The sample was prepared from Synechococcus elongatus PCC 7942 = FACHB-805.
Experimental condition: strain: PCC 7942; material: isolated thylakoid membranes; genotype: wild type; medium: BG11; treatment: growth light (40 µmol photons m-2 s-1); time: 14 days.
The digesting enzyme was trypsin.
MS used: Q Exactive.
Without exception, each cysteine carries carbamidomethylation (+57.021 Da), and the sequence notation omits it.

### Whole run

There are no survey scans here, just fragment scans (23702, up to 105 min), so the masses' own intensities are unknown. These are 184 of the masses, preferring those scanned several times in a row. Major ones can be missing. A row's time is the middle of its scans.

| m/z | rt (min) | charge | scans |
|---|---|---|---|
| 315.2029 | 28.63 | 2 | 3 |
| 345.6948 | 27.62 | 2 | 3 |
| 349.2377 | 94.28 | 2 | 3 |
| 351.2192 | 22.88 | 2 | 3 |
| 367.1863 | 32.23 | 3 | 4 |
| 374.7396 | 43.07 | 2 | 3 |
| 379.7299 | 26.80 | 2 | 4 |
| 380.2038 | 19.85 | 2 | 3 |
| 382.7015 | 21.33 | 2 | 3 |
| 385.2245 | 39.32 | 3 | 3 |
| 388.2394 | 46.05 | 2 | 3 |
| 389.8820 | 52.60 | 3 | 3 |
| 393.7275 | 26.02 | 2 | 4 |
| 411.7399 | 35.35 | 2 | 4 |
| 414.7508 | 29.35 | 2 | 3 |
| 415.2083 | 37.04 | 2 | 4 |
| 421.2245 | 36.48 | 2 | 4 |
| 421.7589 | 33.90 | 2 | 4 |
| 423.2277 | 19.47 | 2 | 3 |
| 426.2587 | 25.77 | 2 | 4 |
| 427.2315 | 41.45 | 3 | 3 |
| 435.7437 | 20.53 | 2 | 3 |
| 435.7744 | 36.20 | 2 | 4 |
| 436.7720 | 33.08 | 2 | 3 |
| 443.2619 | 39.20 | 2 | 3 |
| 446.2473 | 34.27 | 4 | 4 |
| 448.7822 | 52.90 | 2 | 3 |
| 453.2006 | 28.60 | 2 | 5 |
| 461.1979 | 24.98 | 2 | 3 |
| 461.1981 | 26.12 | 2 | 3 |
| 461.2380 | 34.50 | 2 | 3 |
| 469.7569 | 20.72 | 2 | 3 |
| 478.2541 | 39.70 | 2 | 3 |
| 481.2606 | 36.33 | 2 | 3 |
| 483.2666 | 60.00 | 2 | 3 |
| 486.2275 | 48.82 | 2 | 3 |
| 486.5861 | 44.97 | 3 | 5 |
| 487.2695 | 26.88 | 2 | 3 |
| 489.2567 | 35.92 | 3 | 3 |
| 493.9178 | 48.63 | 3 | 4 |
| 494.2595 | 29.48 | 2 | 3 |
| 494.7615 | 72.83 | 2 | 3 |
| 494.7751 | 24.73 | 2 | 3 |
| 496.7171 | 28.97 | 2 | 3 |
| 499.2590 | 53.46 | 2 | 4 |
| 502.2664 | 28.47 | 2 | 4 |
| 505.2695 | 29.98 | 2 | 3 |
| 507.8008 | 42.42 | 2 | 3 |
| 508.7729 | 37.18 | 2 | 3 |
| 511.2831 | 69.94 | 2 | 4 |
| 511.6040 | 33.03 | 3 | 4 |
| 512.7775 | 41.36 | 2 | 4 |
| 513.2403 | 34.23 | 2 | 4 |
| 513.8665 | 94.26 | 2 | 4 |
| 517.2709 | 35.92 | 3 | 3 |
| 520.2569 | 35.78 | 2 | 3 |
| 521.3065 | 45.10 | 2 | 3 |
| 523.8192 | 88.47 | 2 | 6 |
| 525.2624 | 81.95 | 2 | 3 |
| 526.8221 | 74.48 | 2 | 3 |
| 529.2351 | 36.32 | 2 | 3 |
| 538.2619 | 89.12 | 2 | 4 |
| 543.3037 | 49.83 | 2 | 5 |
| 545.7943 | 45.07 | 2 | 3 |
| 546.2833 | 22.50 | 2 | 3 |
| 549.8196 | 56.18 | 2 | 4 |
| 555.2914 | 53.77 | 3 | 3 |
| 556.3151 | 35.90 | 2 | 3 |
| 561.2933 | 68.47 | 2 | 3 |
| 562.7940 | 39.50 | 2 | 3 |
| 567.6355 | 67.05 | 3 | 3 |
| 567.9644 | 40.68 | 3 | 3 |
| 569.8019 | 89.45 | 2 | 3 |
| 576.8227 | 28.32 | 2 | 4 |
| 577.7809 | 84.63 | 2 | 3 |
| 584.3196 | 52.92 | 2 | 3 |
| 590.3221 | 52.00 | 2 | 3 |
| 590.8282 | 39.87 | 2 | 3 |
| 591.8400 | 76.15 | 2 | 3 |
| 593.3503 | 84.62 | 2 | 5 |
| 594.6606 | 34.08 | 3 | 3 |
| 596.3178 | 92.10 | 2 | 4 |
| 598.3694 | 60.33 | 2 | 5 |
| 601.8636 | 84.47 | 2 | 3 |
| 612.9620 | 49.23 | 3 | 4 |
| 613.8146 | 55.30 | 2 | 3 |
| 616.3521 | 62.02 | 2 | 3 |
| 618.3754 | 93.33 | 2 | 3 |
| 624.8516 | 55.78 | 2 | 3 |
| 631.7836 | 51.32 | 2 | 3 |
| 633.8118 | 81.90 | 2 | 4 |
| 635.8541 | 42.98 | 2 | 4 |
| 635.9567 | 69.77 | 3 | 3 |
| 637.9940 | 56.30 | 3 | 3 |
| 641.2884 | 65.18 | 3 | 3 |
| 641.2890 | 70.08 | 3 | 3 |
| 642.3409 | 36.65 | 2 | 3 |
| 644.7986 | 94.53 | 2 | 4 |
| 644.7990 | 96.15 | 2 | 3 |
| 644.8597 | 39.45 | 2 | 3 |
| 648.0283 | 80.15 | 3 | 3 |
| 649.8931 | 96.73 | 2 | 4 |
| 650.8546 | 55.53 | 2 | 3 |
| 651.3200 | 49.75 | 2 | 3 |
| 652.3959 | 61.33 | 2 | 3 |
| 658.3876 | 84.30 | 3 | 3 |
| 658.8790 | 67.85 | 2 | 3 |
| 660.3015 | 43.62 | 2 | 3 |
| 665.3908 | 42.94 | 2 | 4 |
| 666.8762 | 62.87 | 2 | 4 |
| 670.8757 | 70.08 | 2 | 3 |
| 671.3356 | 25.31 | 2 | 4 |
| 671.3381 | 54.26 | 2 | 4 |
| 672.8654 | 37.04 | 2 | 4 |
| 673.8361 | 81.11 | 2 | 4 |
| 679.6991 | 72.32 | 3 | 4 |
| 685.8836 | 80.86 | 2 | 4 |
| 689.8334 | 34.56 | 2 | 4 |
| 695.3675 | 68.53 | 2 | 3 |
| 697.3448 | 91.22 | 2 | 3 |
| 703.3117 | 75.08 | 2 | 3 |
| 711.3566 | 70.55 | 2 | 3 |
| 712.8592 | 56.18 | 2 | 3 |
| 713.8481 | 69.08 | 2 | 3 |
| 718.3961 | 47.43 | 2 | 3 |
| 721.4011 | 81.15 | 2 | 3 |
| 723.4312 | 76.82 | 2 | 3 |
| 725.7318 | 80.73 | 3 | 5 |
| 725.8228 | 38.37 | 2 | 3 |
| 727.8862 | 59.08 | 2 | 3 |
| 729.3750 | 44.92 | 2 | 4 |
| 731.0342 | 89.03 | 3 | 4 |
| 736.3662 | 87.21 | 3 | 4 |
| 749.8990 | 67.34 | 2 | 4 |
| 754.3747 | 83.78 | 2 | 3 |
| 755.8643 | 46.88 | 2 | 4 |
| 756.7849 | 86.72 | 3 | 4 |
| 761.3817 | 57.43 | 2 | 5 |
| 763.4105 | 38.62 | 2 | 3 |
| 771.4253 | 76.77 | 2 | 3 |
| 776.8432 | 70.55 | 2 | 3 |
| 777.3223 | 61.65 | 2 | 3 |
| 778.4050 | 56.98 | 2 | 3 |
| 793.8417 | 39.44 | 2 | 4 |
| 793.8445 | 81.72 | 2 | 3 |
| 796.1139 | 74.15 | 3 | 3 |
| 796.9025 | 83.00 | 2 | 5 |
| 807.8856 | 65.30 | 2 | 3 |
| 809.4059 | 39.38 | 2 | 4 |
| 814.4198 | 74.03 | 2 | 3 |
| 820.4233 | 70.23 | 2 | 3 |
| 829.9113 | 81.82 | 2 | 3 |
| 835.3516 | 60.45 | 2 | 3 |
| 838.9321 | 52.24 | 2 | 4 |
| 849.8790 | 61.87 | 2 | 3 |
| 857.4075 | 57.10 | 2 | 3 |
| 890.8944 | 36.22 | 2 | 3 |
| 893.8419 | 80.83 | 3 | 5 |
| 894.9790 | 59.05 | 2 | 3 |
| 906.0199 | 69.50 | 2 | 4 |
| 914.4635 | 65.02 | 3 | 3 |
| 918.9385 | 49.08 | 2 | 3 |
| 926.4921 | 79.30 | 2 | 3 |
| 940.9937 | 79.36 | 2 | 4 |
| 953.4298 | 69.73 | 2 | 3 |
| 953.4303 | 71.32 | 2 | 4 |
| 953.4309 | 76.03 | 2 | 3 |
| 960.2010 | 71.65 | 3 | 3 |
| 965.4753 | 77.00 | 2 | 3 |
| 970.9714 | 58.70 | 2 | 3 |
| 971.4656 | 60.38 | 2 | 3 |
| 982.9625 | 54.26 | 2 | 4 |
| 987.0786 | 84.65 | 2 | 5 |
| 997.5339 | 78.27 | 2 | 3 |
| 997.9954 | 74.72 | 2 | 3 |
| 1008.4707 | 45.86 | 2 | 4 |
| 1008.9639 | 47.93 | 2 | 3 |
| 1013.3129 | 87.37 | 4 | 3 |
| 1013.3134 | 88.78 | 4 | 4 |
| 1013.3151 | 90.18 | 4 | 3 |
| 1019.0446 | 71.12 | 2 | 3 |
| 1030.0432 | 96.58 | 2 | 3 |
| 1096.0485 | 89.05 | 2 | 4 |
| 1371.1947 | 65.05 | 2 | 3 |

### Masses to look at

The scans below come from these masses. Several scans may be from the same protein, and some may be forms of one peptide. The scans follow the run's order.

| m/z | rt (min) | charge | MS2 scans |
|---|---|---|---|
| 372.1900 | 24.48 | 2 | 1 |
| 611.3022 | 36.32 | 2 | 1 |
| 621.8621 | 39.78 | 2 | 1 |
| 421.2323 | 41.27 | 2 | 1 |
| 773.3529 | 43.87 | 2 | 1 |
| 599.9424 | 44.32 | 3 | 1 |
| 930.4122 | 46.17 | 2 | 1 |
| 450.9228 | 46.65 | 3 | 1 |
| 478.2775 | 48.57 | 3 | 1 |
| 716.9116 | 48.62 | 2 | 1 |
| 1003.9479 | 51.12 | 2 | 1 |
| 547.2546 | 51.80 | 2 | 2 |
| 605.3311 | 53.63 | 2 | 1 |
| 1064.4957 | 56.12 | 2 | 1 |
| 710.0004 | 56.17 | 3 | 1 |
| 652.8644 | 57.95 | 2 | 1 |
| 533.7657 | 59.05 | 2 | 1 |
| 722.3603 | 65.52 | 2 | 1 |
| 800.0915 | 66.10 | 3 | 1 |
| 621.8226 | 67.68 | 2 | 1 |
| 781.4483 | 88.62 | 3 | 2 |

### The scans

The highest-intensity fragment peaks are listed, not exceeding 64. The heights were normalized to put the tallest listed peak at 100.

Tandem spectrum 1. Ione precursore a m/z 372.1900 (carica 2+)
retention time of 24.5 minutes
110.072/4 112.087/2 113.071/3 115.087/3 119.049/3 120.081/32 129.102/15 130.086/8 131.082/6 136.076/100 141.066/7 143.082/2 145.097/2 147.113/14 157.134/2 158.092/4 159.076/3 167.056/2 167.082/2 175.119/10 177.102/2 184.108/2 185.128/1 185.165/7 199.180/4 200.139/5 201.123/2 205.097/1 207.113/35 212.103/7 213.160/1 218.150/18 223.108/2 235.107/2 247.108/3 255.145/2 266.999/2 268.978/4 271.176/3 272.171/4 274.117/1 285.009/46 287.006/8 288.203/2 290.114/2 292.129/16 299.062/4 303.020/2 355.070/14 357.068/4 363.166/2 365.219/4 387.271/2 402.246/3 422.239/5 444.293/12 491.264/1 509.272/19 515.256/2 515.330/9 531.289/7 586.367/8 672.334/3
Candidate: AYSGFAK
Confidence: firm, 99%
Other contenders: n/a
From: Ammonium transporter (Synpcc7942_0442, Q31R45)
Fragment ions: 147.113 y1 | 218.150 y2 | 365.219 y3 | 422.239 y4 | 509.272 y5 | 672.334 y6 | 235.107 b2 | 129.102 y1-H2O | 130.086 y1-NH3 | 200.139 y2-H2O | 201.123 y2-NH3 | 491.264 y5-H2O | 207.113 a2 | 177.102 int GF-CO | 205.097 int GF | 274.117 int SGF-H2O | 292.129 int SGF | 363.166 int SGFA | 120.081 imm. F | 136.076 imm. Y

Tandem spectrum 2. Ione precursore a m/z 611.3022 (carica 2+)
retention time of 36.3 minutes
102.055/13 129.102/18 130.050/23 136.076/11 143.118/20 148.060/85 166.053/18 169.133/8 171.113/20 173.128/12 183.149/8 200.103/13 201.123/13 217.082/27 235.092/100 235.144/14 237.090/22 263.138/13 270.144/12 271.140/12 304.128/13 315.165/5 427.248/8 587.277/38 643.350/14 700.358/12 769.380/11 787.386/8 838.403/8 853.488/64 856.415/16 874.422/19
Candidate: KDASNALSSISE
Confidence: firm, 99%
Other contenders: n/a
From: Ammonium transporter (Synpcc7942_0442, Q31R45)
Fragment ions: 148.060 y1 | 235.092 y2 | 315.165 b3 | 587.277 b6 | 700.358 b7 | 787.386 b8 | 874.422 b9 | 130.050 y1-H2O | 217.082 y2-H2O | 769.380 b8-H2O | 856.415 b9-H2O | 173.128 int LS-CO | 201.123 int LS | 102.055 imm. E

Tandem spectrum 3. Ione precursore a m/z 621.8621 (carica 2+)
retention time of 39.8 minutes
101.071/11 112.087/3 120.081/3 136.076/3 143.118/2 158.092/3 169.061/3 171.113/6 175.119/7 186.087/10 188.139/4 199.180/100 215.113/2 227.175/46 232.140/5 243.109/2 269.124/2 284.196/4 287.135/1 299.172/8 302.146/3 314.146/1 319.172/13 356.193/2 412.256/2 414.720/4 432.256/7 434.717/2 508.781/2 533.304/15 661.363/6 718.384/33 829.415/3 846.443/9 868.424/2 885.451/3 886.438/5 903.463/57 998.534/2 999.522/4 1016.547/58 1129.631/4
Candidate: IILGQGQTLSGR
Confidence: firm, 99%
Other contenders: n/a
From: Rhodanese-like (Synpcc7942_0158, Q31RX9)
Fragment ions: 175.119 y1 | 232.140 y2 | 319.172 y3 | 432.256 y4 | 533.304 y5 | 661.363 y6 | 718.384 y7 | 846.443 y8 | 903.463 y9 | 1016.547 y10 | 508.781 y10++ | 1129.631 y11 | 227.175 b2 | 158.092 y1-NH3 | 215.113 y2-NH3 | 302.146 y3-NH3 | 829.415 y8-NH3 | 414.720 y8-H2O++ | 885.451 y9-H2O | 886.438 y9-NH3 | 998.534 y10-H2O | 999.522 y10-NH3 | 199.180 a2 | 143.118 int LG-CO | 171.113 int LG | 186.087 int GQ | 243.109 int GQG | 269.124 int GQT-H2O | 284.196 int ILG | 287.135 int GQT | 299.172 int LGQ | 314.146 int QGQ | 356.193 int LGQG | 412.256 int ILGQ | 101.071 imm. Q | 112.087 imm. R-NH3

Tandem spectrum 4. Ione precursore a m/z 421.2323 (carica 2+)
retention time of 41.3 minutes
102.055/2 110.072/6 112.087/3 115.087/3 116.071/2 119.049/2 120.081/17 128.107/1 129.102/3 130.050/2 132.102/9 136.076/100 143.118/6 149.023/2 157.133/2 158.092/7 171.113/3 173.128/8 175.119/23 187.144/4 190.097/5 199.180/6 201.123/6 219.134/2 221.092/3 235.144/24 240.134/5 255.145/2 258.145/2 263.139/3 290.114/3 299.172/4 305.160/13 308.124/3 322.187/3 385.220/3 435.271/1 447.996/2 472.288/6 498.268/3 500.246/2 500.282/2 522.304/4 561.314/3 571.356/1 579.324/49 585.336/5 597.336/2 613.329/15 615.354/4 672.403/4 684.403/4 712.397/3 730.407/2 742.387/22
Candidate: VYGSIFR
Confidence: firm, 99%
Other contenders: n/a
From: Rhodanese-like (Synpcc7942_0158, Q31RX9)
Fragment ions: 175.119 y1 | 322.187 y2 | 435.271 y3 | 522.304 y4 | 579.324 y5 | 742.387 y6 | 263.139 b2 | 158.092 y1-NH3 | 305.160 y2-NH3 | 561.314 y5-H2O | 235.144 a2 | 173.128 int SI-CO | 201.123 int SI | 221.092 int YG | 240.134 int GSI-H2O | 258.145 int GSI | 290.114 int YGS-H2O | 308.124 int YGS | 112.087 imm. R-NH3 | 120.081 imm. F | 136.076 imm. Y

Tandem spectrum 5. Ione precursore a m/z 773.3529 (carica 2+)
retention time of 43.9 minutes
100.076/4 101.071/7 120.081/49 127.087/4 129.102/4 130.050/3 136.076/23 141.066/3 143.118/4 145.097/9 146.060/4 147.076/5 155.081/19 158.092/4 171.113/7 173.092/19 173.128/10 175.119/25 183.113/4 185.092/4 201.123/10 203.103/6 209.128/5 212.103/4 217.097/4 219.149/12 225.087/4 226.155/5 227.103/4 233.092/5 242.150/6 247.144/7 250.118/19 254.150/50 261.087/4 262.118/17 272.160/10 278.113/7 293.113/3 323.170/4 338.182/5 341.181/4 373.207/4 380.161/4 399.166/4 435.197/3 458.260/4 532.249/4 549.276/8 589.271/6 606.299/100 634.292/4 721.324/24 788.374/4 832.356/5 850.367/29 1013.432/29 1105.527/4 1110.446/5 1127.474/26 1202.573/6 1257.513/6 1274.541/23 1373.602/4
Candidate: ATVFNYEDGPNYR
Confidence: firm, 99%
Other contenders: n/a
From: Rhodanese-like (Synpcc7942_0158, Q31RX9)
Fragment ions: 175.119 y1 | 338.182 y2 | 549.276 y4 | 606.299 y5 | 721.324 y6 | 850.367 y7 | 1013.432 y8 | 1127.474 y9 | 1274.541 y10 | 1373.602 y11 | 173.092 b2 | 272.160 b3 | 158.092 y1-NH3 | 435.197 y3-NH3 | 532.249 y4-NH3 | 589.271 y5-NH3 | 832.356 y7-H2O | 1110.446 y9-NH3 | 1257.513 y10-NH3 | 155.081 b2-H2O | 254.150 b3-H2O | 145.097 a2 | 173.128 int TV-CO | 183.113 int TV-H2O | 201.123 int TV | 212.103 int PN | 219.149 int VF-CO | 247.144 int VF | 250.118 int NY-CO | 262.118 int FN | 278.113 int NY | 293.113 int YE | 120.081 imm. F | 136.076 imm. Y

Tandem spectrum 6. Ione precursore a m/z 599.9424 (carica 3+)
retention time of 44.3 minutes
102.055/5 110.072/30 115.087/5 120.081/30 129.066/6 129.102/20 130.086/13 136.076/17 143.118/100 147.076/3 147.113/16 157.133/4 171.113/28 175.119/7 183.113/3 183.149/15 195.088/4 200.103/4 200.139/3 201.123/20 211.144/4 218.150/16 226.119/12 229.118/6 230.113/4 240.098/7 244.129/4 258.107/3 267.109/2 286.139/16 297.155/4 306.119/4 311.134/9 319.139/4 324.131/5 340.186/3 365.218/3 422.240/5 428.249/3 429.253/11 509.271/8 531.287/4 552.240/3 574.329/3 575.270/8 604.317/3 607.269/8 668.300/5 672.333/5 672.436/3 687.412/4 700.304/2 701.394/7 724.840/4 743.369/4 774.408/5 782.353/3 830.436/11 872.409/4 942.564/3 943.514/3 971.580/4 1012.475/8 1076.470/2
Against scan 1, this peptide measures about 1054.44 Da heavier. The peaks in common include that scan's y1, y2, y3, y4, y5 and y6.
Candidate: GLDIGEHGM[Oxidation]EAYSGFAK
Confidence: firm, 99%
Other contenders: n/a
From: Ammonium transporter (Synpcc7942_0442, Q31R45)
Fragment ions: 147.113 y1 | 218.150 y2 | 365.218 y3 | 183.113 y3++ | 422.240 y4 | 509.271 y5 | 672.333 y6 | 743.369 y7 | 872.409 y8 | 1076.470 y10 | 607.269 y11++ | 700.304 y13++ | 171.113 b2 | 286.139 b3 | 129.102 y1-H2O | 130.086 y1-NH3 | 200.139 y2-H2O | 201.123 y2-NH3 | 1012.475 y10-CH4SO | 575.270 y11-CH4SO++ | 668.300 y13-CH4SO++ | 143.118 a2 | 195.088 int HG | 229.118 int LD | 267.109 int EH | 306.119 int GEH-H2O | 324.131 int GEH | 102.055 imm. E | 110.072 imm. H | 120.081 imm. F | 136.076 imm. Y

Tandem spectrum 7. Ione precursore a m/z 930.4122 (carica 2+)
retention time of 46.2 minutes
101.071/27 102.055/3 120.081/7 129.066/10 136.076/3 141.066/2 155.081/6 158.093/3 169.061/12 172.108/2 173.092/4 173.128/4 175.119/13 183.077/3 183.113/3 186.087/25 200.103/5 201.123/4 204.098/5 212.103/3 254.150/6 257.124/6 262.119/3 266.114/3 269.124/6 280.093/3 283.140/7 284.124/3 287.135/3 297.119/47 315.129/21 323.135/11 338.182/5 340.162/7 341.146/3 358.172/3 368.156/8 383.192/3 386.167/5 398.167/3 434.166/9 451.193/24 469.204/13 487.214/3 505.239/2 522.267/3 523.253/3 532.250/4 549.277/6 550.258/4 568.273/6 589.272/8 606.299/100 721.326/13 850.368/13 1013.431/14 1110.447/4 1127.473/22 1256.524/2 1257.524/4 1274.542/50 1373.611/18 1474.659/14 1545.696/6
Compared with scan 5, this peptide measures about 314.12 Da heavier. Shared peaks include scan 5's y4, y5, y6, y7, y8, y9, y10 and y11. Moved by the same mass: scan 5's b2 to 487.214 (b5 here).
Candidate: EGQATVFNYEDGPNYR
Confidence: firm, 99%
Other contenders: n/a
From: Rhodanese-like (Synpcc7942_0158, Q31RX9)
Fragment ions: 175.119 y1 | 338.182 y2 | 549.277 y4 | 606.299 y5 | 721.326 y6 | 850.368 y7 | 1013.431 y8 | 1127.473 y9 | 1274.542 y10 | 1373.611 y11 | 1474.659 y12 | 1545.696 y13 | 315.129 b3 | 386.167 b4 | 487.214 b5 | 158.093 y1-NH3 | 532.250 y4-NH3 | 589.272 y5-NH3 | 1110.447 y9-NH3 | 1256.524 y10-H2O | 1257.524 y10-NH3 | 169.061 b2-H2O | 297.119 b3-H2O | 368.156 b4-H2O | 469.204 b5-H2O | 568.273 b6-H2O | 102.055 a1 | 287.135 a3 | 358.172 a4 | 155.081 int GP | 172.108 int QA-CO | 173.092 int AT | 173.128 int TV-CO | 183.113 int TV-H2O | 186.087 int GQ | 200.103 int QA | 201.123 int TV | 212.103 int PN | 257.124 int GQA | 262.119 int FN | 269.124 int GPN | 101.071 imm. Q | 120.081 imm. F | 136.076 imm. Y

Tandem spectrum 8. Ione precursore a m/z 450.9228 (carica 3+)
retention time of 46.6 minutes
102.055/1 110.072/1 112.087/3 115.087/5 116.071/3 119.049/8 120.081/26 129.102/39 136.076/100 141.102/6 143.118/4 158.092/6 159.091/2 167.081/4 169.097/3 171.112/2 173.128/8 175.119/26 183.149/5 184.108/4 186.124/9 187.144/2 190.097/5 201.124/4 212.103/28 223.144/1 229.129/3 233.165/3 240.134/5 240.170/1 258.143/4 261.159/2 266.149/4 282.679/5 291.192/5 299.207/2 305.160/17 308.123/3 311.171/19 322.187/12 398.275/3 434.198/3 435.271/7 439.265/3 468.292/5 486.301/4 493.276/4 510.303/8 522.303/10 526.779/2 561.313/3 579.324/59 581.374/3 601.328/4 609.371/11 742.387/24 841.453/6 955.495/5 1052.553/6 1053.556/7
Compared with scan 4, this peptide measures about 509.30 Da heavier. The peaks in common include scan 4's y1, y2, y3, y4, y5 and y6.
Candidate: LGKPNVYGSIFR
Confidence: firm, 99%
Other contenders: n/a
From: Rhodanese-like (Synpcc7942_0158, Q31RX9)
Fragment ions: 175.119 y1 | 322.187 y2 | 435.271 y3 | 522.303 y4 | 579.324 y5 | 742.387 y6 | 841.453 y7 | 955.495 y8 | 1052.553 y9 | 526.779 y9++ | 171.112 b2 | 299.207 b3 | 510.303 b5 | 609.371 b6 | 158.092 y1-NH3 | 305.160 y2-NH3 | 561.313 y5-H2O | 141.102 b3-H2O++ | 493.276 b5-NH3 | 143.118 a2 | 581.374 a6 | 173.128 int SI-CO | 184.108 int PN-CO | 186.124 int GK | 201.124 int SI | 212.103 int PN | 233.165 int IF-CO | 240.134 int GSI-H2O | 258.143 int GSI | 261.159 int IF | 308.123 int YGS | 311.171 int PNV | 439.265 int KPNV | 112.087 imm. R-NH3 | 120.081 imm. F | 136.076 imm. Y | 1053.556 y9 isotope

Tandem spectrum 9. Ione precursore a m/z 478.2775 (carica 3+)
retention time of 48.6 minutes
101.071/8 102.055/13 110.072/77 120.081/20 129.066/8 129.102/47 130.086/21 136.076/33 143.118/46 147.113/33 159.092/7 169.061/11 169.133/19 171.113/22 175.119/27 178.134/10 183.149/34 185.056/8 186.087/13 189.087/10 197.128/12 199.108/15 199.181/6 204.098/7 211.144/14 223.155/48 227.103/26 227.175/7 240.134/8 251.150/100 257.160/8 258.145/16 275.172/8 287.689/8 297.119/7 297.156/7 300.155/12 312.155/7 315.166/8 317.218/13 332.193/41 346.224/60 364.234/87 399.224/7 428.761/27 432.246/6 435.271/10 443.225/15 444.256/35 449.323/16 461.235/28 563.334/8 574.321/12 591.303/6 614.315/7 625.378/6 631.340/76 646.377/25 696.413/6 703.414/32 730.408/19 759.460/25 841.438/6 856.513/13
Candidate: HLILPEVGLEGQK
Confidence: firm, 99%
Other contenders: n/a
From: Rhodanese-like (Synpcc7942_0158, Q31RX9)
Fragment ions: 147.113 y1 | 275.172 y2 | 332.193 y3 | 461.235 y4 | 574.321 y5 | 631.340 y6 | 730.408 y7 | 251.150 b2 | 364.234 b3 | 287.689 b5++ | 703.414 b6 | 129.102 y1-H2O | 130.086 y1-NH3 | 257.160 y2-H2O | 258.145 y2-NH3 | 315.166 y3-NH3 | 443.225 y4-H2O | 614.315 y6-NH3 | 841.438 y8-H2O | 346.224 b3-H2O | 223.155 a2 | 143.118 int GL-CO | 171.113 int GL | 183.149 int LP-CO | 186.087 int GQ | 199.108 int PE-CO | 199.181 int LI-CO | 211.144 int LP | 227.103 int PE | 227.175 int LI | 300.155 int GLE | 399.224 int EVGL | 101.071 imm. Q | 102.055 imm. E | 110.072 imm. H

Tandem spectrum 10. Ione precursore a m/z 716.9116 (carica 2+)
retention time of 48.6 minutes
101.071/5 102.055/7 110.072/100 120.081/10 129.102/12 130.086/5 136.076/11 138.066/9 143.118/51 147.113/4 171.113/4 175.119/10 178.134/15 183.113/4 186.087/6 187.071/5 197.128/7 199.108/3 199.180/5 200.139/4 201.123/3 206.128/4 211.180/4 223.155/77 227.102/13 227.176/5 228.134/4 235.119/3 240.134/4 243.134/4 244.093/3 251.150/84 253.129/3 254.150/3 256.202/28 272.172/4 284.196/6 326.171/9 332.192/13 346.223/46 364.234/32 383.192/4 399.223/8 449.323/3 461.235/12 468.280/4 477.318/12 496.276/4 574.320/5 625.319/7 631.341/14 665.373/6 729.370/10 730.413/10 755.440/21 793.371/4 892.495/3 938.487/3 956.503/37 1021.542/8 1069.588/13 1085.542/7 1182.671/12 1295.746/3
Same neutral mass as scan 9, at another charge and at about the same time. Recurring here: that scan's b2, b3, y1, y3, y4, y5, y6 and y7.
Candidate: HLILPEVGLEGQK
Confidence: firm, 99%
Other contenders: n/a
From: Rhodanese-like (Synpcc7942_0158, Q31RX9)
Fragment ions: 147.113 y1 | 332.192 y3 | 461.235 y4 | 574.320 y5 | 631.341 y6 | 730.413 y7 | 956.503 y9 | 1069.588 y10 | 1182.671 y11 | 1295.746 y12 | 251.150 b2 | 364.234 b3 | 477.318 b4 | 129.102 y1-H2O | 130.086 y1-NH3 | 938.487 y9-H2O | 346.223 b3-H2O | 223.155 a2 | 449.323 a4 | 143.118 int GL-CO | 171.113 int GL | 186.087 int GQ | 187.071 int EG | 199.108 int PE-CO | 199.180 int LI-CO | 227.102 int PE | 227.176 int LI | 243.134 int LE | 326.171 int PEV | 383.192 int PEVG | 399.223 int EVGL | 496.276 int PEVGL | 625.319 int PEVGLE | 101.071 imm. Q | 102.055 imm. E | 110.072 imm. H

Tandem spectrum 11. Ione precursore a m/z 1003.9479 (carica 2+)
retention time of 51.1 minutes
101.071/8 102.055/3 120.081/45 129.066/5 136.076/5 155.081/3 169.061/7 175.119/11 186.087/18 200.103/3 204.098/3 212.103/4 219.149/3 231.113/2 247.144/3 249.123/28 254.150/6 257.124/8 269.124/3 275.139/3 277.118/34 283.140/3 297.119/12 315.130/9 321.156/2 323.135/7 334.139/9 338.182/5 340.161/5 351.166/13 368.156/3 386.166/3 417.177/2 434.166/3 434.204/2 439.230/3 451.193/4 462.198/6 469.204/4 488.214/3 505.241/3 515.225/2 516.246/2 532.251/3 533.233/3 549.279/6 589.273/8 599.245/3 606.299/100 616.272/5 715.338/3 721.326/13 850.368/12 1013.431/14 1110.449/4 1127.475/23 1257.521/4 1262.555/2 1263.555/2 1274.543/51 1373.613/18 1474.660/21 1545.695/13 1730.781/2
Against scan 7, the neutral mass is about 147.07 Da heavier. Recurring here: that scan's y6, y7, y8, y9, y10, y11, y12 and y13. Moved by the same mass: scan 7's b3 to 462.198 (b4 here), b4 to 533.233 (b5 here).
Candidate: FEGQATVFNYEDGPNYR
Confidence: firm, 99%
Other contenders: n/a
From: Rhodanese-like (Synpcc7942_0158, Q31RX9)
Fragment ions: 175.119 y1 | 338.182 y2 | 549.279 y4 | 606.299 y5 | 721.326 y6 | 850.368 y7 | 1013.431 y8 | 1127.475 y9 | 1274.543 y10 | 1373.613 y11 | 1474.660 y12 | 1545.695 y13 | 1730.781 y15 | 277.118 b2 | 334.139 b3 | 462.198 b4 | 533.233 b5 | 321.156 y2-NH3 | 532.251 y4-NH3 | 589.273 y5-NH3 | 1110.449 y9-NH3 | 1257.521 y10-NH3 | 515.225 b5-H2O | 616.272 b6-H2O | 715.338 b7-H2O | 249.123 a2 | 434.204 a4 | 505.241 a5 | 155.081 int GP | 186.087 int GQ | 200.103 int QA | 212.103 int PN | 219.149 int VF-CO | 247.144 int VF | 257.124 int GQA | 269.124 int GPN | 297.119 int EGQ-H2O | 315.130 int EGQ | 386.166 int EGQA | 101.071 imm. Q | 102.055 imm. E | 120.081 imm. F | 136.076 imm. Y

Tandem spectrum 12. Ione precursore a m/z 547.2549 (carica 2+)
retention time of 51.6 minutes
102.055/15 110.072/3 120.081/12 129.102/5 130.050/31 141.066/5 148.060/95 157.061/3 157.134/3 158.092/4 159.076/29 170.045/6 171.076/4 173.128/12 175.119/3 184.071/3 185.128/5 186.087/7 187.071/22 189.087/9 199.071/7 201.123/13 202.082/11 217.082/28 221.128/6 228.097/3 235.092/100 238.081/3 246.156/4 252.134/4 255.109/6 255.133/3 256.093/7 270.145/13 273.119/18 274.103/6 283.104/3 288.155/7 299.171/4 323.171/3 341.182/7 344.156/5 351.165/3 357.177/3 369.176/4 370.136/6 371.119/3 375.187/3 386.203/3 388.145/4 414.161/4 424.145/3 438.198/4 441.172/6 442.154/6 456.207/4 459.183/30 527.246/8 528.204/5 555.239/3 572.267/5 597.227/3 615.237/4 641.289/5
Against scan 2, this peptide measures about 128.09 Da lighter. Shared peaks include scan 2's y1 and y2. Moved by the same mass: scan 2's b3 to 187.071 (b2 here), b6 to 459.183 (b5 here), b7 to 572.267 (b6 here).
Candidate: DASNALSSISE
Confidence: firm, 99%
Other contenders: n/a
From: Ammonium transporter (Synpcc7942_0442, Q31R45)
Fragment ions: 148.060 y1 | 235.092 y2 | 187.071 b2 | 274.103 b3 | 388.145 b4 | 459.183 b5 | 572.267 b6 | 130.050 y1-H2O | 217.082 y2-H2O | 256.093 b3-H2O | 370.136 b4-H2O | 371.119 b4-NH3 | 441.172 b5-H2O | 442.154 b5-NH3 | 555.239 b6-NH3 | 641.289 b7-H2O | 159.076 a2 | 157.134 int AL-CO | 158.092 int NA-CO | 173.128 int LS-CO | 184.071 int SN-H2O | 185.128 int AL | 186.087 int NA | 201.123 int LS | 202.082 int SN | 255.109 int ASN-H2O | 270.145 int LSS-H2O | 273.119 int ASN | 288.155 int LSS | 299.171 int NAL | 344.156 int ASNA | 375.187 int SSIS | 386.203 int SNAL | 102.055 imm. E

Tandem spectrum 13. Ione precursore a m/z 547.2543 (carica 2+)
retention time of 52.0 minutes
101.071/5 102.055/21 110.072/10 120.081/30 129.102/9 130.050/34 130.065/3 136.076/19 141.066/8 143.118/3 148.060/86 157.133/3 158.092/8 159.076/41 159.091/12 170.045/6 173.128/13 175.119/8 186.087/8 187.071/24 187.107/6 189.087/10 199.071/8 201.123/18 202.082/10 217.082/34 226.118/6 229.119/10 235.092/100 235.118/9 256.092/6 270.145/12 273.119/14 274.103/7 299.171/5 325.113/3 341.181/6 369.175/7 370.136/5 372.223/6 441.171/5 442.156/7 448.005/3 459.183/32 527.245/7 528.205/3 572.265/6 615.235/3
Same precursor as scan 12 and at about the same time. Shared peaks include scan 12's b2, b3, b5, b6, y1 and y2.
Candidate: DASNALSSISE
Confidence: firm, 99%
Other contenders: n/a
From: Ammonium transporter (Synpcc7942_0442, Q31R45)
Fragment ions: 148.060 y1 | 235.092 y2 | 187.071 b2 | 274.103 b3 | 459.183 b5 | 572.265 b6 | 130.050 y1-H2O | 217.082 y2-H2O | 256.092 b3-H2O | 370.136 b4-H2O | 441.171 b5-H2O | 442.156 b5-NH3 | 159.076 a2 | 158.092 int NA-CO | 173.128 int LS-CO | 186.087 int NA | 201.123 int LS | 202.082 int SN | 273.119 int ASN | 299.171 int NAL | 102.055 imm. E

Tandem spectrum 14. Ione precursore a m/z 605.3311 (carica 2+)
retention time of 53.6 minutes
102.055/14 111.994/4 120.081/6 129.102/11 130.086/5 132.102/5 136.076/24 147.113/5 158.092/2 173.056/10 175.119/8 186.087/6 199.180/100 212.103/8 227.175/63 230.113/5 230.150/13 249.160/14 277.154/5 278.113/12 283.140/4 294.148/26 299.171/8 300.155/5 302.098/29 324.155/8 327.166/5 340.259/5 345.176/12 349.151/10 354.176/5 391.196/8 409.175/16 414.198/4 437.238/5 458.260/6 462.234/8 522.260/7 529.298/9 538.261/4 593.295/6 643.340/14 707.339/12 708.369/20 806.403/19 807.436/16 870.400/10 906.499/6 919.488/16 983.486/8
Candidate: LLLYNALDM[Oxidation]K
Confidence: firm, 99%
Other contenders: n/a
From: Rhodanese-like (Synpcc7942_0158, Q31RX9)
Fragment ions: 147.113 y1 | 294.148 y2 | 409.175 y3 | 522.260 y4 | 593.295 y5 | 707.339 y6 | 354.176 y6++ | 870.400 y7 | 983.486 y8 | 227.175 b2 | 340.259 b3 | 129.102 y1-H2O | 130.086 y1-NH3 | 230.150 y2-CH4SO | 345.176 y3-CH4SO | 458.260 y4-CH4SO | 529.298 y5-CH4SO | 643.340 y6-CH4SO | 806.403 y7-CH4SO | 919.488 y8-CH4SO | 199.180 a2 | 158.092 int NA-CO | 186.087 int NA | 249.160 int LY-CO | 277.154 int LY | 278.113 int YN | 299.171 int NAL | 300.155 int ALD | 349.151 int YNA | 391.196 int LYN | 414.198 int NALD | 462.234 int LYNA | 136.076 imm. Y

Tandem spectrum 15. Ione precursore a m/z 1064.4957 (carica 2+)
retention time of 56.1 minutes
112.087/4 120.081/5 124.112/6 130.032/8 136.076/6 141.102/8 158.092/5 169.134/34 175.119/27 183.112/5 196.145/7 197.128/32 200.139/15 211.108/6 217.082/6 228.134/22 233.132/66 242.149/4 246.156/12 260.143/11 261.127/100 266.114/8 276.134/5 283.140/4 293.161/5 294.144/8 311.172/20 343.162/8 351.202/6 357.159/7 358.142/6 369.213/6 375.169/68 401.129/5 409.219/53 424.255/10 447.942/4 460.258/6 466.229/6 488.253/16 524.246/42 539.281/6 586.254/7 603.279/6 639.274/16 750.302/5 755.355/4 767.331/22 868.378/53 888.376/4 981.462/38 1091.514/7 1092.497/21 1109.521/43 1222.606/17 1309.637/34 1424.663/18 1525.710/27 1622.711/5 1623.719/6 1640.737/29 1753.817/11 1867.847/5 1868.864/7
Candidate: M[Oxidation]LNLDTDSIQLTQDDYAR
Confidence: firm, 99%
Other contenders: n/a
From: Rhodanese-like (Synpcc7942_0158, Q31RX9)
Fragment ions: 175.119 y1 | 246.156 y2 | 409.219 y3 | 524.246 y4 | 639.274 y5 | 767.331 y6 | 868.378 y7 | 981.462 y8 | 1109.521 y9 | 1222.606 y10 | 1309.637 y11 | 1424.663 y12 | 1525.710 y13 | 1640.737 y14 | 1753.817 y15 | 261.127 b2 | 375.169 b3 | 488.253 b4 | 603.279 b5 | 158.092 y1-NH3 | 750.302 y6-NH3 | 1091.514 y9-H2O | 1092.497 y9-NH3 | 1623.719 y14-NH3 | 197.128 b2-CH4SO | 311.172 b3-CH4SO | 357.159 b3-H2O | 358.142 b3-NH3 | 424.255 b4-CH4SO | 539.281 b5-CH4SO | 586.254 b5-NH3 | 755.355 b7-CH4SO | 888.376 b8-H2O | 233.132 a2 | 460.258 a4 | 200.139 int LN-CO | 217.082 int DT | 228.134 int LN | 242.149 int IQ | 343.162 int NLD | 112.087 imm. R-NH3 | 136.076 imm. Y

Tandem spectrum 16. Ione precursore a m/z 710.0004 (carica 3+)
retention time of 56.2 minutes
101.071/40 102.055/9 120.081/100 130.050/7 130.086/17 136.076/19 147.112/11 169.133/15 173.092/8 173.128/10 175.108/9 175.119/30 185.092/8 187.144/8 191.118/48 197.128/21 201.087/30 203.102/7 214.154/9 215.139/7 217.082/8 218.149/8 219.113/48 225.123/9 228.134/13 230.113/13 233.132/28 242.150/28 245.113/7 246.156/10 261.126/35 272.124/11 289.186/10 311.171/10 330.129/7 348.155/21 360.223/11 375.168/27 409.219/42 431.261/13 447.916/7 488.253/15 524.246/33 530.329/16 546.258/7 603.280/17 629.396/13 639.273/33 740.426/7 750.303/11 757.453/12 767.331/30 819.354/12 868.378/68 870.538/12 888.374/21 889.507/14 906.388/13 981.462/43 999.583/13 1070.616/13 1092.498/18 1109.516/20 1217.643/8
Same neutral mass as scan 15, at another charge and at about the same time. Shared peaks include that scan's y2, y3, y4, y5, y6, y7, y8 and y9.
Candidate: M[Oxidation]LNLDTDSIQLTQDDYAR
Confidence: firm, 99%
Other contenders: n/a
From: Rhodanese-like (Synpcc7942_0158, Q31RX9)
Fragment ions: 175.119 y1 | 246.156 y2 | 409.219 y3 | 524.246 y4 | 639.273 y5 | 767.331 y6 | 868.378 y7 | 981.462 y8 | 1109.516 y9 | 261.126 b2 | 375.168 b3 | 488.253 b4 | 603.280 b5 | 819.354 b7 | 906.388 b8 | 750.303 y6-NH3 | 1092.498 y9-NH3 | 546.258 y9-H2O++ | 197.128 b2-CH4SO | 311.171 b3-CH4SO | 888.374 b8-H2O | 233.132 a2 | 187.144 int LT-CO | 214.154 int IQ-CO | 215.139 int LT | 217.082 int DT | 228.134 int LN | 230.113 int TQ | 242.150 int IQ | 101.071 imm. Q | 136.076 imm. Y

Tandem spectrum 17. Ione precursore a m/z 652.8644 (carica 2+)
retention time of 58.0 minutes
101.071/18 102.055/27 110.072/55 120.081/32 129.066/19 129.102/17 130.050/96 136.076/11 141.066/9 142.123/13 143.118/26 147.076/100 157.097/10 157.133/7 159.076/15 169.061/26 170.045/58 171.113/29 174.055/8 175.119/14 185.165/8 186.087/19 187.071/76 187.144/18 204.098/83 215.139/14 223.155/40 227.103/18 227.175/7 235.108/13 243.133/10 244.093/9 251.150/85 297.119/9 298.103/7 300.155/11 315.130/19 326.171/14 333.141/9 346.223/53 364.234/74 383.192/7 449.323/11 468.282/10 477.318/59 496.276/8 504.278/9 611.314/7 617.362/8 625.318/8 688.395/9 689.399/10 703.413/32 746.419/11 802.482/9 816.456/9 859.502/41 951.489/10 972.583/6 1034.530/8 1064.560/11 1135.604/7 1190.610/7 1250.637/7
Compared with scan 10, the neutral mass is about 128.09 Da lighter. Recurring here: scan 10's b2, b3 and b4. Moved by the same mass: that scan's y3 to 204.098 (y2 here), y4 to 333.141 (y3 here).
Candidate: HLILPEVGLEGQ
Confidence: firm, 99%
Other contenders: n/a
From: Rhodanese-like (Synpcc7942_0158, Q31RX9)
Fragment ions: 147.076 y1 | 204.098 y2 | 333.141 y3 | 251.150 b2 | 364.234 b3 | 477.318 b4 | 703.413 b6 | 802.482 b7 | 859.502 b8 | 972.583 b9 | 129.066 y1-H2O | 130.050 y1-NH3 | 186.087 y2-H2O | 187.071 y2-NH3 | 315.130 y3-H2O | 346.223 b3-H2O | 223.155 a2 | 449.323 a4 | 129.102 int VG-CO | 143.118 int GL-CO | 157.097 int VG | 171.113 int GL | 215.139 int LE-CO | 227.103 int PE | 227.175 int LI | 243.133 int LE | 300.155 int GLE | 326.171 int PEV | 383.192 int PEVG | 496.276 int PEVGL | 625.318 int PEVGLE | 101.071 imm. Q | 102.055 imm. E | 110.072 imm. H

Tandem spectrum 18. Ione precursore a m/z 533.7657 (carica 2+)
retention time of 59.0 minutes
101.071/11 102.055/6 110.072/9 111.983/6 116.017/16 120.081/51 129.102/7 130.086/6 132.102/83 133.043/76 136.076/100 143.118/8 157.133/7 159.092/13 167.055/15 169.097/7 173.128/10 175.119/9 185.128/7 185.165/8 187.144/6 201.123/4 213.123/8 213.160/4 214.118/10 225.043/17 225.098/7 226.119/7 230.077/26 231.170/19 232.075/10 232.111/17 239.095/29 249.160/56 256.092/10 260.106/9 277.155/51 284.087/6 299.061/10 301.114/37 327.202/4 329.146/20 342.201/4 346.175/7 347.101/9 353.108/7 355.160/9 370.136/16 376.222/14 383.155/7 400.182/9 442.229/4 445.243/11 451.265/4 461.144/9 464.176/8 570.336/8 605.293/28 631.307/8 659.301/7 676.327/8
Candidate: YLVNDACVL
Confidence: firm, 99%
Other contenders: n/a
From: Rhodanese-like (Synpcc7942_0158, Q31RX9)
Fragment ions: 132.102 y1 | 231.170 y2 | 277.155 b2 | 376.222 b3 | 605.293 b5 | 676.327 b6 | 213.160 y2-H2O | 659.301 b6-NH3 | 249.160 a2 | 301.114 int NDA | 327.202 int LVN | 329.146 int VND | 347.101 int DAC | 400.182 int VNDA | 442.229 int LVND | 461.144 int NDAC | 133.043 imm. C(cam) | 136.076 imm. Y

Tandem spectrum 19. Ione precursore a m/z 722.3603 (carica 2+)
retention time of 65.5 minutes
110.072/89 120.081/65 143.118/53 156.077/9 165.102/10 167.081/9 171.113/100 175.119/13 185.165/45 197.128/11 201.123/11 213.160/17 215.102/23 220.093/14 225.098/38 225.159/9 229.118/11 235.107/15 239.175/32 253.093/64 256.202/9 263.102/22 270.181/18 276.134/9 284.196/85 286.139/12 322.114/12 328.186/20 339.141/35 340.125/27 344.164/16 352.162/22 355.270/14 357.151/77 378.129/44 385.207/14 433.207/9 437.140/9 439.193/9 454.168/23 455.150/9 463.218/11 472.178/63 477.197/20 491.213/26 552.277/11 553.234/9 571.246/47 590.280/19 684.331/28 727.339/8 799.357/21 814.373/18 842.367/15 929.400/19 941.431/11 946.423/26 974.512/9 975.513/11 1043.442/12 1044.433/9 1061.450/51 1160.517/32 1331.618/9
Candidate: IGIVDFDIVDHSN
Confidence: firm, 99%
Other contenders: n/a
From: Rhodanese-like (Synpcc7942_0158, Q31RX9)
Fragment ions: 220.093 y2 | 357.151 y3 | 472.178 y4 | 571.246 y5 | 684.331 y6 | 799.357 y7 | 946.423 y8 | 1061.450 y9 | 1160.517 y10 | 171.113 b2 | 284.196 b3 | 339.141 y3-H2O | 340.125 y3-NH3 | 454.168 y4-H2O | 455.150 y4-NH3 | 553.234 y5-H2O | 929.400 y8-NH3 | 1043.442 y9-H2O | 1044.433 y9-NH3 | 143.118 a2 | 256.202 a3 | 185.165 int IV-CO | 201.123 int DI-CO | 213.160 int IV | 215.102 int VD | 225.098 int HS | 229.118 int DI | 235.107 int DF-CO | 253.093 int DH | 263.102 int DF | 270.181 int GIV | 328.186 int IVD | 352.162 int VDH | 378.129 int DFD | 385.207 int GIVD | 439.193 int VDHS | 477.197 int VDFD | 491.213 int DFDI | 110.072 imm. H | 120.081 imm. F

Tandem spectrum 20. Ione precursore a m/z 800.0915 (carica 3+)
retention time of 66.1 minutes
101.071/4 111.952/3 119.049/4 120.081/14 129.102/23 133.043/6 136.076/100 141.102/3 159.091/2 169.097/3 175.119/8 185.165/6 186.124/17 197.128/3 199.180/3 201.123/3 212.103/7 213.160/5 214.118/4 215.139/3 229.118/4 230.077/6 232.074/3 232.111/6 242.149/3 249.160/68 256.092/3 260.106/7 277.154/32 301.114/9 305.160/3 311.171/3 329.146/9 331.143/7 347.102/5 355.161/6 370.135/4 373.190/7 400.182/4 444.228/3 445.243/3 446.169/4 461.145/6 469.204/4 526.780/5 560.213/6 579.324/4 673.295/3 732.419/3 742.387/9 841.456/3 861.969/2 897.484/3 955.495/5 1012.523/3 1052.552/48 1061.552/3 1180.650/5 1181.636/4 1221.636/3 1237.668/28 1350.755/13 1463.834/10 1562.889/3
Against scan 8, this peptide measures about 1047.51 Da heavier. Recurring here: scan 8's y1, y5, y6, y7, y8, y9 and y9++.
Candidate: YLVNDACVLLGKPNVYGSIFR
Confidence: firm, 99%
Other contenders: n/a
From: Rhodanese-like (Synpcc7942_0158, Q31RX9)
Fragment ions: 175.119 y1 | 579.324 y5 | 742.387 y6 | 841.456 y7 | 955.495 y8 | 1052.552 y9 | 526.780 y9++ | 1180.650 y10 | 1237.668 y11 | 1350.755 y12 | 1463.834 y13 | 732.419 y13++ | 1562.889 y14 | 861.969 y15++ | 897.484 y16++ | 1061.552 y19++ | 277.154 b2 | 305.160 y2-NH3 | 249.160 a2 | 185.165 int LV-CO | 186.124 int GK | 201.123 int SI | 212.103 int PN | 213.160 int LV | 214.118 int VN | 230.077 int ND | 232.074 int AC | 232.111 int CV-CO | 260.106 int CV | 301.114 int NDA | 311.171 int PNV | 329.146 int VND | 331.143 int ACV | 347.102 int DAC | 373.190 int CVL | 400.182 int VNDA | 444.228 int ACVL | 446.169 int DACV | 461.145 int NDAC | 120.081 imm. F | 133.043 imm. C(cam) | 136.076 imm. Y

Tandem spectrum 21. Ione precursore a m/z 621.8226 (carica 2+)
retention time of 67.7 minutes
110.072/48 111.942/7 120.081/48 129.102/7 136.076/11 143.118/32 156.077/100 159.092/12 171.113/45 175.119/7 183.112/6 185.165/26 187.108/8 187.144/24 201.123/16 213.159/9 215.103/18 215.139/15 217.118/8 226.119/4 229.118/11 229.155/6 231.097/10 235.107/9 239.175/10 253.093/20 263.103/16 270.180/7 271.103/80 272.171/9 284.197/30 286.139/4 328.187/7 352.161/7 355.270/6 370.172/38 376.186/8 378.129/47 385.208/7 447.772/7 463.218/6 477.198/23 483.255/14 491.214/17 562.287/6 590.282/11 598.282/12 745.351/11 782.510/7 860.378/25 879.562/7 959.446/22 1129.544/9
Compared with scan 19, the neutral mass is about 201.08 Da lighter. The peaks in common include scan 19's b2 and b3. Moved by the same mass: scan 19's y3 to 156.077 (y1 here), y4 to 271.103 (y2 here), y5 to 370.172 (y3 here), y6 to 483.255 (y4 here), y7 to 598.282 (y5 here).
Candidate: IGIVDFDIVDH
Confidence: firm, 99%
Other contenders: n/a
From: Rhodanese-like (Synpcc7942_0158, Q31RX9)
Fragment ions: 156.077 y1 | 271.103 y2 | 370.172 y3 | 483.255 y4 | 598.282 y5 | 745.351 y6 | 860.378 y7 | 959.446 y8 | 1129.544 y10 | 171.113 b2 | 284.197 b3 | 253.093 y2-H2O | 352.161 y3-H2O | 143.118 a2 | 185.165 int IV-CO | 187.108 int VD-CO | 201.123 int DI-CO | 213.159 int IV | 215.103 int VD | 229.118 int DI | 235.107 int DF-CO | 263.103 int DF | 270.180 int GIV | 328.187 int IVD | 376.186 int FDI | 378.129 int DFD | 385.208 int GIVD | 477.198 int VDFD | 491.214 int DFDI | 110.072 imm. H | 120.081 imm. F

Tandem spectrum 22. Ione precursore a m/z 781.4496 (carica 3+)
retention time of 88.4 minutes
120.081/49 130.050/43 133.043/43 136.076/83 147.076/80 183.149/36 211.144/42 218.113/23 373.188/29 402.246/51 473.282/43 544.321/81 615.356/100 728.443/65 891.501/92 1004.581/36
Candidate: VLCIGTGGLGSPLLLYLAAAGIGR
Confidence: good, 90%
Other contenders: n/a
From: Rhodanese-like (Synpcc7942_0158, Q31RX9)
Fragment ions: 402.246 y4 | 473.282 y5 | 544.321 y6 | 615.356 y7 | 728.443 y8 | 891.501 y9 | 1004.581 y10 | 373.188 b3 | 183.149 int PL-CO | 211.144 int PL | 133.043 imm. C(cam) | 136.076 imm. Y

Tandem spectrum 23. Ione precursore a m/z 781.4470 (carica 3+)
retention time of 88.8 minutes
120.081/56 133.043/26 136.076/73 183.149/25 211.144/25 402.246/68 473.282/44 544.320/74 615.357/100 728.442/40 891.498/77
The same precursor as scan 22 and at about the same time. Recurring here: that scan's y4, y5, y6, y7, y8 and y9.
Candidate: VLCIGTGGLGSPLLLYLAAAGIGR
Confidence: good, 90%
Other contenders: n/a
From: Rhodanese-like (Synpcc7942_0158, Q31RX9)
Fragment ions: 402.246 y4 | 473.282 y5 | 544.320 y6 | 615.357 y7 | 728.442 y8 | 891.498 y9 | 183.149 int PL-CO | 211.144 int PL | 133.043 imm. C(cam) | 136.076 imm. Y

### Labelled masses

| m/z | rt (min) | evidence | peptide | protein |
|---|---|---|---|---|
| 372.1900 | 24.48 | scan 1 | AYSGFAK | Ammonium transporter (Q31R45) |
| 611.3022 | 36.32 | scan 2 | KDASNALSSISE | Ammonium transporter (Q31R45) |
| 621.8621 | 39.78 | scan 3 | IILGQGQTLSGR | Rhodanese-like (Q31RX9) |
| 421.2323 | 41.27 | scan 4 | VYGSIFR | Rhodanese-like (Q31RX9) |
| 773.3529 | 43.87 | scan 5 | ATVFNYEDGPNYR | Rhodanese-like (Q31RX9) |
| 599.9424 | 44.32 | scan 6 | GLDIGEHGM[Oxidation]EAYSGFAK | Ammonium transporter (Q31R45) |
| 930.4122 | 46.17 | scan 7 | EGQATVFNYEDGPNYR | Rhodanese-like (Q31RX9) |
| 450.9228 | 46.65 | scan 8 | LGKPNVYGSIFR | Rhodanese-like (Q31RX9) |
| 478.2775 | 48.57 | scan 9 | HLILPEVGLEGQK | Rhodanese-like (Q31RX9) |
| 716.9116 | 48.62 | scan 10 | HLILPEVGLEGQK | Rhodanese-like (Q31RX9) |
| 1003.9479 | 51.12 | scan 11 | FEGQATVFNYEDGPNYR | Rhodanese-like (Q31RX9) |
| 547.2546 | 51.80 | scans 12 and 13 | DASNALSSISE | Ammonium transporter (Q31R45) |
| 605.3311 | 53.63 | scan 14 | LLLYNALDM[Oxidation]K | Rhodanese-like (Q31RX9) |
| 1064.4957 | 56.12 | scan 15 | M[Oxidation]LNLDTDSIQLTQDDYAR | Rhodanese-like (Q31RX9) |
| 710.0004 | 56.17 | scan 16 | M[Oxidation]LNLDTDSIQLTQDDYAR | Rhodanese-like (Q31RX9) |
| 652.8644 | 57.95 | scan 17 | HLILPEVGLEGQ | Rhodanese-like (Q31RX9) |
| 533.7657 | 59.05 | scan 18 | YLVNDACVL | Rhodanese-like (Q31RX9) |
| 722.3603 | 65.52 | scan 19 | IGIVDFDIVDHSN | Rhodanese-like (Q31RX9) |
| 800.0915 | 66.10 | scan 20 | YLVNDACVLLGKPNVYGSIFR | Rhodanese-like (Q31RX9) |
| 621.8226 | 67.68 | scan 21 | IGIVDFDIVDH | Rhodanese-like (Q31RX9) |
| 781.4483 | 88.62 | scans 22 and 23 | VLCIGTGGLGSPLLLYLAAAGIGR | Rhodanese-like (Q31RX9) |

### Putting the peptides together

- Scans 1, 2, 6, 12 and 13: 4 peptides of Ammonium transporter (Synpcc7942_0442, Q31R45). These scans cover residues 470-497 of its 497 residues.
- Scans 3, 4, 5, 7, 8, 9, 10, 11, 14, 15, 16, 17, 18, 19, 20, 21, 22 and 23: 15 peptides of Rhodanese-like (Synpcc7942_0158, Q31RX9). These scans cover residues 1-18, 22-34, 41-77, 143-180 and 219-240 of its 391 residues.